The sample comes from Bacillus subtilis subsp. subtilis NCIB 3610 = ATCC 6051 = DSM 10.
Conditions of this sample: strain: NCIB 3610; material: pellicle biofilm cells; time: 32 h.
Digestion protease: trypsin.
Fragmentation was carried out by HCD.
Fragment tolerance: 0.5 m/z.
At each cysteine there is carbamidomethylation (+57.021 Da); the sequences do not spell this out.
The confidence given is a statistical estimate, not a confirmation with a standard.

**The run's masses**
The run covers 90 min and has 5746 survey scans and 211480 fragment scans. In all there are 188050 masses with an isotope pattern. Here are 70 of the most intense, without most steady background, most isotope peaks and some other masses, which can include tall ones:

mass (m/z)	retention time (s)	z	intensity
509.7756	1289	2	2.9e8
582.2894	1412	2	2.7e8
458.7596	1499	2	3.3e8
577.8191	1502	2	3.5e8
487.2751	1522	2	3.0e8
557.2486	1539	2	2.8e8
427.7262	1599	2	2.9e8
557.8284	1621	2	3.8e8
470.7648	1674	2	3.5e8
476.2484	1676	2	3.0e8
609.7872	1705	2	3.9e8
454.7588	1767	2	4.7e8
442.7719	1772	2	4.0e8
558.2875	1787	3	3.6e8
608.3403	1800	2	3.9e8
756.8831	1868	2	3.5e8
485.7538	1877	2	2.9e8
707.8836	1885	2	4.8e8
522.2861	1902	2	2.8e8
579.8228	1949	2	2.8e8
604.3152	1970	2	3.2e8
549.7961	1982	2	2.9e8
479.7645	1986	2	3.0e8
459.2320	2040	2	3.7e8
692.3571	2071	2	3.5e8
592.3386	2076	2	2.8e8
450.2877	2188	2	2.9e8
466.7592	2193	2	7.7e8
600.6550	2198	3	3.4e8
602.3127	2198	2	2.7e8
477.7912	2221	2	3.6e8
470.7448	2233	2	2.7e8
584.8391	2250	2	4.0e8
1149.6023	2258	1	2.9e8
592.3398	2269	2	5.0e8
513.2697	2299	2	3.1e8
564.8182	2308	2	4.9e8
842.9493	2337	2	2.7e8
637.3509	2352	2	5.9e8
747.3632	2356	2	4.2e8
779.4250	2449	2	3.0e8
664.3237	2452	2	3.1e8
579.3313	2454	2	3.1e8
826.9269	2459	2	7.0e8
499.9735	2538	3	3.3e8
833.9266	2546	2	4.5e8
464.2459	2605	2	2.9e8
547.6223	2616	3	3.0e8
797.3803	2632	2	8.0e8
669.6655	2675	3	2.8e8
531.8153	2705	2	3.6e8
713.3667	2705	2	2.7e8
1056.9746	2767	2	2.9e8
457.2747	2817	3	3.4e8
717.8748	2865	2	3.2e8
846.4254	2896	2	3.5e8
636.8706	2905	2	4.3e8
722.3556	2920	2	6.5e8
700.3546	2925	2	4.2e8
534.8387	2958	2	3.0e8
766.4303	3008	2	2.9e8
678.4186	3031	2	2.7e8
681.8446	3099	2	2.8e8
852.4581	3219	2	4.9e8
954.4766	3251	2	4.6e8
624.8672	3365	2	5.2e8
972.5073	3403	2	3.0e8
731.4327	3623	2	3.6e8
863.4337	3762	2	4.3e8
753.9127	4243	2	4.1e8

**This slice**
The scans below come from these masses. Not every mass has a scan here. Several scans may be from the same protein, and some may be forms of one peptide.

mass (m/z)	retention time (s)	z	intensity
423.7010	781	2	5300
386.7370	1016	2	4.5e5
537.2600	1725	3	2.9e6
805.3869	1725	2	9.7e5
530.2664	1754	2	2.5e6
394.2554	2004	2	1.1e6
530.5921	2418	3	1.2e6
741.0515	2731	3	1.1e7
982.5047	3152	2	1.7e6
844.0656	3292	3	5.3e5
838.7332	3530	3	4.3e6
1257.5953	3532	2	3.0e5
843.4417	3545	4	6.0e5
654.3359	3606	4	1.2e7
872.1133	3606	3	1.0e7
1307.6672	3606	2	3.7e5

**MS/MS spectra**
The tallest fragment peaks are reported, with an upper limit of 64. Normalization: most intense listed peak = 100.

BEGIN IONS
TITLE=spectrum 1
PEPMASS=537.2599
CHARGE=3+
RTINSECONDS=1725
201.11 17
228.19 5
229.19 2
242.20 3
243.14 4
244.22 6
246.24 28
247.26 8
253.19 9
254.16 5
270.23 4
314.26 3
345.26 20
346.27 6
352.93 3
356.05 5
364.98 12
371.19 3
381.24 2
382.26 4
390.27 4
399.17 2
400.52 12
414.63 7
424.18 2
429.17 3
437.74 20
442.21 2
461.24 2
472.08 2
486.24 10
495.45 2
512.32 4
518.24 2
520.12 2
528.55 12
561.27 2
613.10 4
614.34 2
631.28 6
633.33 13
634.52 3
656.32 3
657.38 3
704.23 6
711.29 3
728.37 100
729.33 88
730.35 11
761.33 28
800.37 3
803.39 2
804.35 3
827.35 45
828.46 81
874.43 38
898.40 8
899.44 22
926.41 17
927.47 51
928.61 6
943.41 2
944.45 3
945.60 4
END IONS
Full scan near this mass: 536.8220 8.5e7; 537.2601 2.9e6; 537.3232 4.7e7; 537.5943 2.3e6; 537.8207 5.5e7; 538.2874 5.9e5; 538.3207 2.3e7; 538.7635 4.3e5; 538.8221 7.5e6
Best candidate: GTIATGDSFMNDPKR - 35%; else something unlisted - 65%
Protein: 5'-methylthioadenosine/S-adenosylhomocysteine nucleosidase (mtnN, O32028), if the peptide is right
Fragment annotation: 201.11 is y3++; 244.22 is a3; 382.26 is y3-H2O; 400.52 is y3

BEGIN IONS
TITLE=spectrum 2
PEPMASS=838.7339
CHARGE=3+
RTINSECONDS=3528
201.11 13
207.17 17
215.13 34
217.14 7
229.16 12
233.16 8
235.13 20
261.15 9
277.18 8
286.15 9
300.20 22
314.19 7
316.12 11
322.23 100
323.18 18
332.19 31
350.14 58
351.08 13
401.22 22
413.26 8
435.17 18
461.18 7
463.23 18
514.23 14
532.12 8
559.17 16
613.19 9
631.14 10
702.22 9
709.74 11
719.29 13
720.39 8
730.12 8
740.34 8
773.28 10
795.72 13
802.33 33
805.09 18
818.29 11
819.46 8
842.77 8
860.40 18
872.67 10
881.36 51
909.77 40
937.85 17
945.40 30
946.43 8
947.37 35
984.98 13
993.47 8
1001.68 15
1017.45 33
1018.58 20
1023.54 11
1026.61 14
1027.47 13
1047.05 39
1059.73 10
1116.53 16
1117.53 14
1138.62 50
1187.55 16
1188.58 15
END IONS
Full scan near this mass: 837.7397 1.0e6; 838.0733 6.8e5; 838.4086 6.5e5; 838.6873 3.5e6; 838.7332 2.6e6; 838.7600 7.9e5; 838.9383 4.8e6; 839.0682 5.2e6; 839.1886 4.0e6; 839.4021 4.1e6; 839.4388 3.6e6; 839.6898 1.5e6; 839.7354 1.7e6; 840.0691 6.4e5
Best candidate: FSDLYAVEMEAAAVAQVCHQFK - 99%
Protein: 5'-methylthioadenosine/S-adenosylhomocysteine nucleosidase (mtnN, O32028)
Fragment annotation: 207.17 is a2; 217.14 is b2-H2O; 235.13 is b2; 277.18 is y2-NH3; 322.23 is a3; 332.19 is b3-H2O; 350.14 is b3; 351.08 is b3 13C; 435.17 is a4; 463.23 is b4; 559.17 is y4 or y9++; 719.29 is y5; 720.39 is y5 13C; 730.12 is y13++; 740.34 is b14-H2O++; 795.72 is y14++; 818.29 is y6; 909.77 is y16++; 945.40 is y17++; 946.43 is y7; 1017.45 is y8; 1018.58 is y8 13C; 1026.61 is y18++; 1047.05 is b19++; 1116.53 is y9; 1117.53 is y9 13C; 1187.55 is y10; 1188.58 is y10 13C

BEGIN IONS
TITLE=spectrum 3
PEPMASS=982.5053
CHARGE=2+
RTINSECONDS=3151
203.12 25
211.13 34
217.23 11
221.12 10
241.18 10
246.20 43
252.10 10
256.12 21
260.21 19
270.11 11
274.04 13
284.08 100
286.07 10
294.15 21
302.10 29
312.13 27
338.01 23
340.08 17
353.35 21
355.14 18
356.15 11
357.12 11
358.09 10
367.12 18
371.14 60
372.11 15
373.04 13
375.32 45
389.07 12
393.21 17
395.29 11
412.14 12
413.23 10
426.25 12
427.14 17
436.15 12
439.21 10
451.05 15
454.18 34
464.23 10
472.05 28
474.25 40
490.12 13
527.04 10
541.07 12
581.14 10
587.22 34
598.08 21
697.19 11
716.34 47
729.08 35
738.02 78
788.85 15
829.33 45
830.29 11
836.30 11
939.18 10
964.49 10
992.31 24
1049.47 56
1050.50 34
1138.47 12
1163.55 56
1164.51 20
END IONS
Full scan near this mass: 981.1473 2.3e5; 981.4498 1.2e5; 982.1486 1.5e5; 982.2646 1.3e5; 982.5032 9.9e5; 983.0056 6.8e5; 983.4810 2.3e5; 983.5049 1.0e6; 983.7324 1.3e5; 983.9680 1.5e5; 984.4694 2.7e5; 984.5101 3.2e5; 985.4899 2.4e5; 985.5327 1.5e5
Best candidate: DSVSTPLTNGYIEIVEAR - 99%
Protein: N-acetyl-alpha-D-glucosaminyl L-malate deacetylase 1 (bshB1, P42981)
Fragment annotation: 203.12 is b2; 246.20 is y2; 274.04 is a3; 284.08 is b3-H2O; 302.10 is b3; 371.14 is b4-H2O; 372.11 is b4-H2O 13C; 375.32 is y3; 389.07 is b4; 472.05 is b5-H2O; 474.25 is y4; 490.12 is b5; 587.22 is b6 or y5; 716.34 is y6; 738.02 is y13++; 829.33 is y7; 830.29 is y7 13C; 992.31 is y8; 1049.47 is y9; 1050.50 is y9 13C; 1163.55 is y10; 1164.51 is y10 13C

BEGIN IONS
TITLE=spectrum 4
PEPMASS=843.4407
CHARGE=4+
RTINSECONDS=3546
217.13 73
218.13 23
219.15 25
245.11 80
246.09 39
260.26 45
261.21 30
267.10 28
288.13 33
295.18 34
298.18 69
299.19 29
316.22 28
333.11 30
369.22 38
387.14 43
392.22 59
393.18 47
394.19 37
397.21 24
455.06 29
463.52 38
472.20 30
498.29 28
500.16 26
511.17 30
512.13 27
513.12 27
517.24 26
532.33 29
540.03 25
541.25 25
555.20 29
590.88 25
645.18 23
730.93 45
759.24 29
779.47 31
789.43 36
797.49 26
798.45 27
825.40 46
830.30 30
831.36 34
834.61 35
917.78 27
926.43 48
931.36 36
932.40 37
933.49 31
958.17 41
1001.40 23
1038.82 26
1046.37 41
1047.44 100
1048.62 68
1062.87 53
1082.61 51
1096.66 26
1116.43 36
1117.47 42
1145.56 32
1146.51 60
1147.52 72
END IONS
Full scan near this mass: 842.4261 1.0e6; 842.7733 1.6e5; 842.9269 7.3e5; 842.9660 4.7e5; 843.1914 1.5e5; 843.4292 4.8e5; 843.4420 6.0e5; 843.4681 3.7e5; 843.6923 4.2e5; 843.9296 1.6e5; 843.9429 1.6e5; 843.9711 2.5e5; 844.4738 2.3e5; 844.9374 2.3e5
Best candidate: ALSDIAGKESHVSFDQFLEQAAVHSTELVLK as its M+1 isotope - 85%; else something unlisted - 15%
Protein: 5'-methylthioadenosine/S-adenosylhomocysteine nucleosidase (mtnN, O32028)
Fragment annotation: 260.26 is y2; 387.14 is b4; 472.20 is y4 or a5; 500.16 is b5; 555.20 is b11++; 779.47 is b15++; 789.43 is y7; 926.43 is y8; 1062.87 is y29+++; 1096.66 is y10

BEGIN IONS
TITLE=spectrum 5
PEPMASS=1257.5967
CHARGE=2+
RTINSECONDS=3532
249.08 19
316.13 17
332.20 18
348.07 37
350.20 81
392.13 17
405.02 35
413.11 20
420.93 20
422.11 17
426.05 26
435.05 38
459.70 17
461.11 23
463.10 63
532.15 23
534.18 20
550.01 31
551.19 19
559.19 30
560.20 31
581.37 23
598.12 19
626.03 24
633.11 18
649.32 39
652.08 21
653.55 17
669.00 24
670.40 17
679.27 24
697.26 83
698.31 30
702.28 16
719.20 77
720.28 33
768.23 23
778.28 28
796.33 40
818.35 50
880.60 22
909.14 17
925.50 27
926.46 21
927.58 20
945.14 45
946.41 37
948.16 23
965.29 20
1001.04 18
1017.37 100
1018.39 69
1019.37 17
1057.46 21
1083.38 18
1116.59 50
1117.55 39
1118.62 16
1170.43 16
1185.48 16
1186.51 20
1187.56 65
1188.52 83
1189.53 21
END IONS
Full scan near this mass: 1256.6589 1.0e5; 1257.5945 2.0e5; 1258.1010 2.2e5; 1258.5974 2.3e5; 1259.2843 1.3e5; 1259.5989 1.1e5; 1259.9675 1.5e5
Same neutral mass as scan 2, at another charge and at about the same time. Shared peaks include that scan's b4, y5, y6, y7, y8, y9, y10 and y17++.
Best candidate: FSDLYAVEMEAAAVAQVCHQFK - 99%
Protein: 5'-methylthioadenosine/S-adenosylhomocysteine nucleosidase (mtnN, O32028)
Fragment annotation: 332.20 is b3-H2O; 350.20 is b3; 463.10 is b4; 559.19 is y4; 598.12 is a5; 626.03 is b5; 679.27 is b6-H2O; 697.26 is b6; 698.31 is b6 13C; 702.28 is y5-NH3; 719.20 is y5; 720.28 is y5 13C; 768.23 is a7; 778.28 is b7-H2O; 796.33 is b7; 818.35 is y6; 925.50 is b8; 945.14 is y17++; 946.41 is y7; 1017.37 is y8; 1018.39 is y8 13C; 1116.59 is y9; 1117.55 is y9 13C; 1170.43 is y10-NH3; 1185.48 is b10; 1187.56 is y10

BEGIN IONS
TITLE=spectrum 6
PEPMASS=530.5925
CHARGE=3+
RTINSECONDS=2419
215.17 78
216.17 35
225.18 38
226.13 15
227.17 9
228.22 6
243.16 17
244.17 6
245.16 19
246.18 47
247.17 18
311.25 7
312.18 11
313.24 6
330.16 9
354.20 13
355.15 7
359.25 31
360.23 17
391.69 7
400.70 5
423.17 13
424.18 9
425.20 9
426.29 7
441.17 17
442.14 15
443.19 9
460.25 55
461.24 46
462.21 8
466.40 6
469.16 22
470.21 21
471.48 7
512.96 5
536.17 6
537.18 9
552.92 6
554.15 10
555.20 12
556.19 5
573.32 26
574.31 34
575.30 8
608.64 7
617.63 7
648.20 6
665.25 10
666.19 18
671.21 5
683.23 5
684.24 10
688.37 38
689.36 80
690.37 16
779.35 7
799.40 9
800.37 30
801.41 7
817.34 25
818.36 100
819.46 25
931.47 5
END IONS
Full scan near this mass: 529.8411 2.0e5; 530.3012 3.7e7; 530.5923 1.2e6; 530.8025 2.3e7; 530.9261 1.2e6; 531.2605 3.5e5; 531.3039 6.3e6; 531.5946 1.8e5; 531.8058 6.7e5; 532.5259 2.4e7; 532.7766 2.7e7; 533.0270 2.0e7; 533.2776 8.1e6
Best candidate: EAGVEYAEGFFSKR - 50%; else something unlisted - 50%
Protein: N-acetyl-alpha-D-glucosaminyl L-malate deacetylase 1 (bshB1, P42981), if the peptide is right
Fragment annotation: 425.20 is b8++; 471.48 is y8++; 537.18 is y4; 552.92 is y9++; 617.63 is y10++; 684.24 is y5

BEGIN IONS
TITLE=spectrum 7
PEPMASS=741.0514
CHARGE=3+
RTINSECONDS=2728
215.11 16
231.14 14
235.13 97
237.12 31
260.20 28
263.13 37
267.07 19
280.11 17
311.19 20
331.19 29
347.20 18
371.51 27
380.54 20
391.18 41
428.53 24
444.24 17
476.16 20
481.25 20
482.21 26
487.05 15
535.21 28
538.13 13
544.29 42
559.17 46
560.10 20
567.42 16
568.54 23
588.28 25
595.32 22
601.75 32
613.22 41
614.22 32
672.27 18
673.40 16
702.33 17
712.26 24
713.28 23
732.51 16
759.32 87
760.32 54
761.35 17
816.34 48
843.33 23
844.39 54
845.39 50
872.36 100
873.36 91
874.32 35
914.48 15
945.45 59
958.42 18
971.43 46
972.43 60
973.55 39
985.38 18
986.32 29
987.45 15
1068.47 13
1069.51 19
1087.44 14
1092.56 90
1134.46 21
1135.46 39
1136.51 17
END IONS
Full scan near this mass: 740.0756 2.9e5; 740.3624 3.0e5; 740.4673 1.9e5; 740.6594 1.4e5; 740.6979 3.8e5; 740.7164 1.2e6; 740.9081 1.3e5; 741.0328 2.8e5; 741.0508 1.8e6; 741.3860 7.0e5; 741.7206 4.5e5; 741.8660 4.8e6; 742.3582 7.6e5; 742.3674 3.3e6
Best candidate: REGTDLSIITYGAMVHESLK as its M+1 isotope - 90%
Protein: Pyruvate dehydrogenase E1 component subunit beta (pdhB, P21882)
Fragment annotation: 260.20 is y2; 280.11 is b5++; 347.20 is y3; 444.24 is b4; 476.16 is y4; 544.29 is b10++; 559.17 is b5; 560.10 is b5 13C; 613.22 is y5; 672.27 is b6; 712.26 is y6; 759.32 is b7; 760.32 is b7 13C; 843.33 is y7; 872.36 is b8; 914.48 is y8; 971.43 is y9; 985.38 is b9; 1068.47 is b10-H2O; 1069.51 is b10-NH3; 1134.46 is y10

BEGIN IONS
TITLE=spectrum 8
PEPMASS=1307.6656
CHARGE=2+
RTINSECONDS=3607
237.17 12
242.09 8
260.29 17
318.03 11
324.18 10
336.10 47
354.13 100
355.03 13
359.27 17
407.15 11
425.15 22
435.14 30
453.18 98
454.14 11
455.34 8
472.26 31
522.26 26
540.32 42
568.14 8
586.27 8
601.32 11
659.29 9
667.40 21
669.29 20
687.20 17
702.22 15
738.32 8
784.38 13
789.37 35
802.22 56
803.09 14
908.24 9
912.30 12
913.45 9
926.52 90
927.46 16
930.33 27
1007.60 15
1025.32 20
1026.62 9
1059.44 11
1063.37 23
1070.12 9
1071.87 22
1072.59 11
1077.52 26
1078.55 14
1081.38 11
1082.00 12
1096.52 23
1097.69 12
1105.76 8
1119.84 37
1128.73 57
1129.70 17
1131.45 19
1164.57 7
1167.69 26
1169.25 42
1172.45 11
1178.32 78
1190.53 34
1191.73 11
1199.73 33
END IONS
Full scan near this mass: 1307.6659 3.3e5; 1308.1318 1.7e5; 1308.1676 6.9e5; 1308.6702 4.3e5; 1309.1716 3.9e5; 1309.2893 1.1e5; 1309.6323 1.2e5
Best candidate: ESHVSFDQFLEQAAVHSTELVLK - 99%
Protein: 5'-methylthioadenosine/S-adenosylhomocysteine nucleosidase (mtnN, O32028)
Fragment annotation: 242.09 is y2-H2O; 260.29 is y2; 336.10 is b3-H2O; 354.13 is b3; 355.03 is b3 13C; 359.27 is y3; 425.15 is a4; 435.14 is b4-H2O; 453.18 is b4; 454.14 is b4 13C; 472.26 is y4; 522.26 is b5-H2O; 540.32 is b5; 601.32 is y5; 659.29 is a6; 669.29 is b6-H2O; 687.20 is b6; 702.22 is y6; 784.38 is b7-H2O; 789.37 is y7; 802.22 is b7; 803.09 is b7 13C; 912.30 is b8-H2O; 926.52 is y8; 927.46 is y8 13C; 930.33 is b8; 1007.60 is y9-H2O or b18++; 1059.44 is b9-H2O; 1077.52 is b9; 1078.55 is b9 13C; 1096.52 is y10; 1097.69 is y10 13C; 1128.73 is b20++; 1167.69 is y11; 1172.45 is b10-H2O; 1178.32 is b21++; 1190.53 is b10; 1199.73 is y21++

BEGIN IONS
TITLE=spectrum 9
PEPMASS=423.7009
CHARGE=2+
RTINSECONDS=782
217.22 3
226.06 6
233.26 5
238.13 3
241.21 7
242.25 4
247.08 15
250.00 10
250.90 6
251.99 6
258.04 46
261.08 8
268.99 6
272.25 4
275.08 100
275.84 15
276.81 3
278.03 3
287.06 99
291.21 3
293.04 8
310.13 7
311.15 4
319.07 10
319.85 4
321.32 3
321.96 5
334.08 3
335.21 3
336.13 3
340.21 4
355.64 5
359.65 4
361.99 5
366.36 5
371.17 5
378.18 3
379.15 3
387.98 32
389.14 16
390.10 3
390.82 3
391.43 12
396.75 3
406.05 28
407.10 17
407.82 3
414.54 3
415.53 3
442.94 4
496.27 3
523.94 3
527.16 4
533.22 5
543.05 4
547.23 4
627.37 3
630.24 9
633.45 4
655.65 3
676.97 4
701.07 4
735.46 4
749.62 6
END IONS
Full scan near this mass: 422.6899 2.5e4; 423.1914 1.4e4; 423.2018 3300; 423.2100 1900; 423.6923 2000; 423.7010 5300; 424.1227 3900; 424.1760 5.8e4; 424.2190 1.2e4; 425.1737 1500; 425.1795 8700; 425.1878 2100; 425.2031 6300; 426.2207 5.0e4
Best candidate: not identified

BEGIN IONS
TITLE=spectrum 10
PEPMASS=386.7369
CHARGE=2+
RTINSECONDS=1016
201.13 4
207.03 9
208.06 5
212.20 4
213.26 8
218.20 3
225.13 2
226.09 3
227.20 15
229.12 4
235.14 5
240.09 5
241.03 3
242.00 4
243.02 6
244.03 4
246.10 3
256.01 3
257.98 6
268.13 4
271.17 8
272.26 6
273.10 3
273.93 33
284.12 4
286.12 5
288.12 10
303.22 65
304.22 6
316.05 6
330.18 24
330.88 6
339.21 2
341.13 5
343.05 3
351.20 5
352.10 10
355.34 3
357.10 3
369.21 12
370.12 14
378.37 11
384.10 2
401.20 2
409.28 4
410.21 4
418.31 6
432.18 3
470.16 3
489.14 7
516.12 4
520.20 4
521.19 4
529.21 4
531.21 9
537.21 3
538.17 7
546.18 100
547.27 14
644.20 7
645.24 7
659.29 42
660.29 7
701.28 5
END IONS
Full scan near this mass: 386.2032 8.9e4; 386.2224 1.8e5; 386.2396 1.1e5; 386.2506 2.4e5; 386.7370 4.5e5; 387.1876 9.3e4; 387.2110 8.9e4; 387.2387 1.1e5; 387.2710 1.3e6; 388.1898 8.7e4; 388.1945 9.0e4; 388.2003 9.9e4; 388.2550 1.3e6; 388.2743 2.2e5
Best candidate: ILGADKR - 80%; else something unlisted - 20%
Protein: N-acetyl-alpha-D-glucosaminyl L-malate deacetylase 1 (bshB1, P42981), if the peptide is right
Fragment annotation: 227.20 is b2; 273.93 is y5++; 284.12 is b3; 303.22 is y2; 330.18 is y6++; 355.34 is b4; 418.31 is y3; 470.16 is b5; 546.18 is y5; 547.27 is y5 13C; 659.29 is y6; 660.29 is y6 13C

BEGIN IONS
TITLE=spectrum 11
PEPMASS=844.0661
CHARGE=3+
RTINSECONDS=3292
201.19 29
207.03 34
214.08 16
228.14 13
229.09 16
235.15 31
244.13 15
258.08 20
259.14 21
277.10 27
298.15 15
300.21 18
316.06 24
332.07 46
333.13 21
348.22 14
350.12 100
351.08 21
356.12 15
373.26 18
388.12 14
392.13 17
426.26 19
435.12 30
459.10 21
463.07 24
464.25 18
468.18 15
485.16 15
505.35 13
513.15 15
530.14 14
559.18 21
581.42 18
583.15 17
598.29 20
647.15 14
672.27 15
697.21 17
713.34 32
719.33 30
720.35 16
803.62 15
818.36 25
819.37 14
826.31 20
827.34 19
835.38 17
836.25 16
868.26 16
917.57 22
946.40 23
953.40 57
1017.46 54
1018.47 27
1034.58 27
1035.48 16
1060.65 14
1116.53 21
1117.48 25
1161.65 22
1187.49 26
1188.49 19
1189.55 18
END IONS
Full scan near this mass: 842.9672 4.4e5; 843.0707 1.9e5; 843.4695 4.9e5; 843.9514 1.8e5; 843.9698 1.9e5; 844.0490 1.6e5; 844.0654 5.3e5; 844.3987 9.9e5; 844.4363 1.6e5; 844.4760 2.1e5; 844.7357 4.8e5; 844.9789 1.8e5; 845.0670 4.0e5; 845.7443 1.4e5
Compared with scan 2, the neutral mass is about 16.00 Da heavier. Recurring here: scan 2's b2, b3, y5, y6, y7, y8, y9 and y10. Moved by the same mass, divided by the ion's charge: scan 2's y14++ to 803.62, y16++ to 917.57, y17++ to 953.40, y18++ to 1034.58.
Best candidate: FSDLYAVEM[Oxidation]EAAAVAQVCHQFK - 99%
Protein: 5'-methylthioadenosine/S-adenosylhomocysteine nucleosidase (mtnN, O32028)
Fragment annotation: 207.03 is a2; 235.15 is b2; 277.10 is y2-NH3; 332.07 is b3-H2O; 350.12 is b3; 351.08 is b3 13C; 559.18 is y4; 598.29 is a5; 672.27 is b12++; 697.21 is b6; 719.33 is y5; 720.35 is y5 13C; 803.62 is y14++; 818.36 is y6; 819.37 is y6 13C; 917.57 is y16++; 946.40 is y7; 953.40 is y17++; 1017.46 is y8; 1018.47 is y8 13C; 1034.58 is y18++; 1116.53 is y9; 1187.49 is y10; 1188.49 is y10 13C

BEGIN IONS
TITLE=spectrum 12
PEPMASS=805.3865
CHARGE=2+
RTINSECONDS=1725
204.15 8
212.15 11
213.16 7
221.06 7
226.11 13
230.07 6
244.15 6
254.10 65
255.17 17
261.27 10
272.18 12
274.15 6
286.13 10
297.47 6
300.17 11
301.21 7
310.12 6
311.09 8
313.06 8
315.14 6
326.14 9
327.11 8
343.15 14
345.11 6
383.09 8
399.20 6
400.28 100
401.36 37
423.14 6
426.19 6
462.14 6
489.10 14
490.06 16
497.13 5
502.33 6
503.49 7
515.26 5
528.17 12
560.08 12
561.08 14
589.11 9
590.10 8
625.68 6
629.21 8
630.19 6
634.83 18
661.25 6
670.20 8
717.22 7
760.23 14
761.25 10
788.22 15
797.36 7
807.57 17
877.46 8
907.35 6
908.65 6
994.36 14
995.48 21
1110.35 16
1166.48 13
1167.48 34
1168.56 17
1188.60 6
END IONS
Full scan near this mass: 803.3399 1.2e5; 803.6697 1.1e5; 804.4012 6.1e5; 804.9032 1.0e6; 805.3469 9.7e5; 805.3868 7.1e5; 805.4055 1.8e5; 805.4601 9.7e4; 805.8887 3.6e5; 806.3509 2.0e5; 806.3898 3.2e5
Best candidate: GTIATGDSFMNDPKR - 99%
Protein: 5'-methylthioadenosine/S-adenosylhomocysteine nucleosidase (mtnN, O32028)
Fragment annotation: 244.15 is a3; 254.10 is b3-H2O; 272.18 is b3; 286.13 is y2-NH3; 315.14 is a4; 343.15 is b4; 400.28 is y3; 401.36 is y3 13C; 426.19 is b5-H2O; 515.26 is y4; 629.21 is y5; 760.23 is y6; 907.35 is y7; 994.36 is y8; 1166.48 is y10

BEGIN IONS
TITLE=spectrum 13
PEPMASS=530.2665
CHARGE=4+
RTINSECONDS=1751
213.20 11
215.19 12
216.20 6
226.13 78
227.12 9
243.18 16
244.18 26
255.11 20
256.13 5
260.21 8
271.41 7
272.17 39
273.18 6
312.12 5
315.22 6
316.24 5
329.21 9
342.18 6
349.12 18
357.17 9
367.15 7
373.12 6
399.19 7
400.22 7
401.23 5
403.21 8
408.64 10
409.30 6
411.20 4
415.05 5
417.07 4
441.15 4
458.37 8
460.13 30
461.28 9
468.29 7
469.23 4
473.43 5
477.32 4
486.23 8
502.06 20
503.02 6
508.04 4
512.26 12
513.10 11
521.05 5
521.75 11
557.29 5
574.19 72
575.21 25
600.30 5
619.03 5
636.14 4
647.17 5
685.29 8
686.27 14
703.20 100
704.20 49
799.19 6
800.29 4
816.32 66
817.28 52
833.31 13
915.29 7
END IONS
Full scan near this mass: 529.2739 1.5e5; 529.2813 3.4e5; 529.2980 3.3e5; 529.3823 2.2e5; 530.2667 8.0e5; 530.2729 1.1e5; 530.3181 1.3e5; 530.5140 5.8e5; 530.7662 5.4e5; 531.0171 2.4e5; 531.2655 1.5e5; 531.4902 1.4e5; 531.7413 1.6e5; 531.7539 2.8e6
Best candidate: none found

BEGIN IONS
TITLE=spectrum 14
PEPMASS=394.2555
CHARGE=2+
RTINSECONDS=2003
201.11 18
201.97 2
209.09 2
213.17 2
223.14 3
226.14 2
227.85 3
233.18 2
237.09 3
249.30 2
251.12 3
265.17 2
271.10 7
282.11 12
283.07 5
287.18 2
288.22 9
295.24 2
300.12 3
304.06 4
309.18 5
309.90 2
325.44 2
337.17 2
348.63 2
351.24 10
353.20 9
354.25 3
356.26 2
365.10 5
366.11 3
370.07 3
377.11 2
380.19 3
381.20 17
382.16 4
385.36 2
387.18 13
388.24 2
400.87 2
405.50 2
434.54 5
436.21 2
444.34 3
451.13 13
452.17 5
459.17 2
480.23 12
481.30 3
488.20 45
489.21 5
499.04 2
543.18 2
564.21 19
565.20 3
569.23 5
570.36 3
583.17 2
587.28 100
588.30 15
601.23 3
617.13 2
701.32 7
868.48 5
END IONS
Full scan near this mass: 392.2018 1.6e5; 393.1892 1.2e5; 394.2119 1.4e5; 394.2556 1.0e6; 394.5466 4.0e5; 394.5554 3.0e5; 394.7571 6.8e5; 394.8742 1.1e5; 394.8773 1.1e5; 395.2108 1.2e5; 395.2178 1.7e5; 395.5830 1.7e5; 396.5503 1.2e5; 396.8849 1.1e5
Best candidate: SIVTVIR - 98%
Protein: N-acetyl-alpha-D-glucosaminyl L-malate deacetylase 1 (bshB1, P42981)
Fragment annotation: 201.11 is b2; 271.10 is y2-NH3; 282.11 is b3-H2O; 288.22 is y2; 300.12 is b3; 351.24 is y6++; 387.18 is y3; 388.24 is y3 13C; 488.20 is y4; 489.21 is y4 13C; 569.23 is y5-H2O; 587.28 is y5; 588.30 is y5 13C

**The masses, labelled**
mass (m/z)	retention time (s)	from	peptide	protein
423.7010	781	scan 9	unknown	-
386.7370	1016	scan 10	ILGADKR (uncertain)	bshB1, if the peptide is right
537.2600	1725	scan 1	GTIATGDSFMNDPKR (only a guess)	mtnN, if the peptide is right
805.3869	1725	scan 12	GTIATGDSFMNDPKR	mtnN
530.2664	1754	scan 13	unknown	-
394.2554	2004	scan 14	SIVTVIR	bshB1
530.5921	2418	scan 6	EAGVEYAEGFFSKR (uncertain)	bshB1, if the peptide is right
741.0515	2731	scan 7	REGTDLSIITYGAMVHESLK as its M+1 isotope	pdhB
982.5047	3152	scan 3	DSVSTPLTNGYIEIVEAR	bshB1
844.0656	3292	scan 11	FSDLYAVEM[Oxidation]EAAAVAQVCHQFK	mtnN
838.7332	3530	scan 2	FSDLYAVEMEAAAVAQVCHQFK	mtnN
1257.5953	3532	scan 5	FSDLYAVEMEAAAVAQVCHQFK	mtnN
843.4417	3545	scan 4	ALSDIAGKESHVSFDQFLEQAAVHSTELVLK as its M+1 isotope	mtnN
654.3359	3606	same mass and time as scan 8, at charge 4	ESHVSFDQFLEQAAVHSTELVLK	mtnN
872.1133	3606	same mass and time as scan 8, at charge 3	ESHVSFDQFLEQAAVHSTELVLK	mtnN
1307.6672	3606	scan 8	ESHVSFDQFLEQAAVHSTELVLK	mtnN

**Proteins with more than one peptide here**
- Scans 2, 4, 5, 8, 11 and 12: 4 peptides of 5'-methylthioadenosine/S-adenosylhomocysteine nucleosidase (mtnN, O32028). These scans cover residues 144-158, 166-187 and 195-225 of its 231 residues. Scan 1 may belong here too.
- Scans 3 and 14: 2 peptides of N-acetyl-alpha-D-glucosaminyl L-malate deacetylase 1 (bshB1, P42981). These scans cover residues 88-94 and 186-203 of its 236 residues. Scans 6 and 10 may belong here too.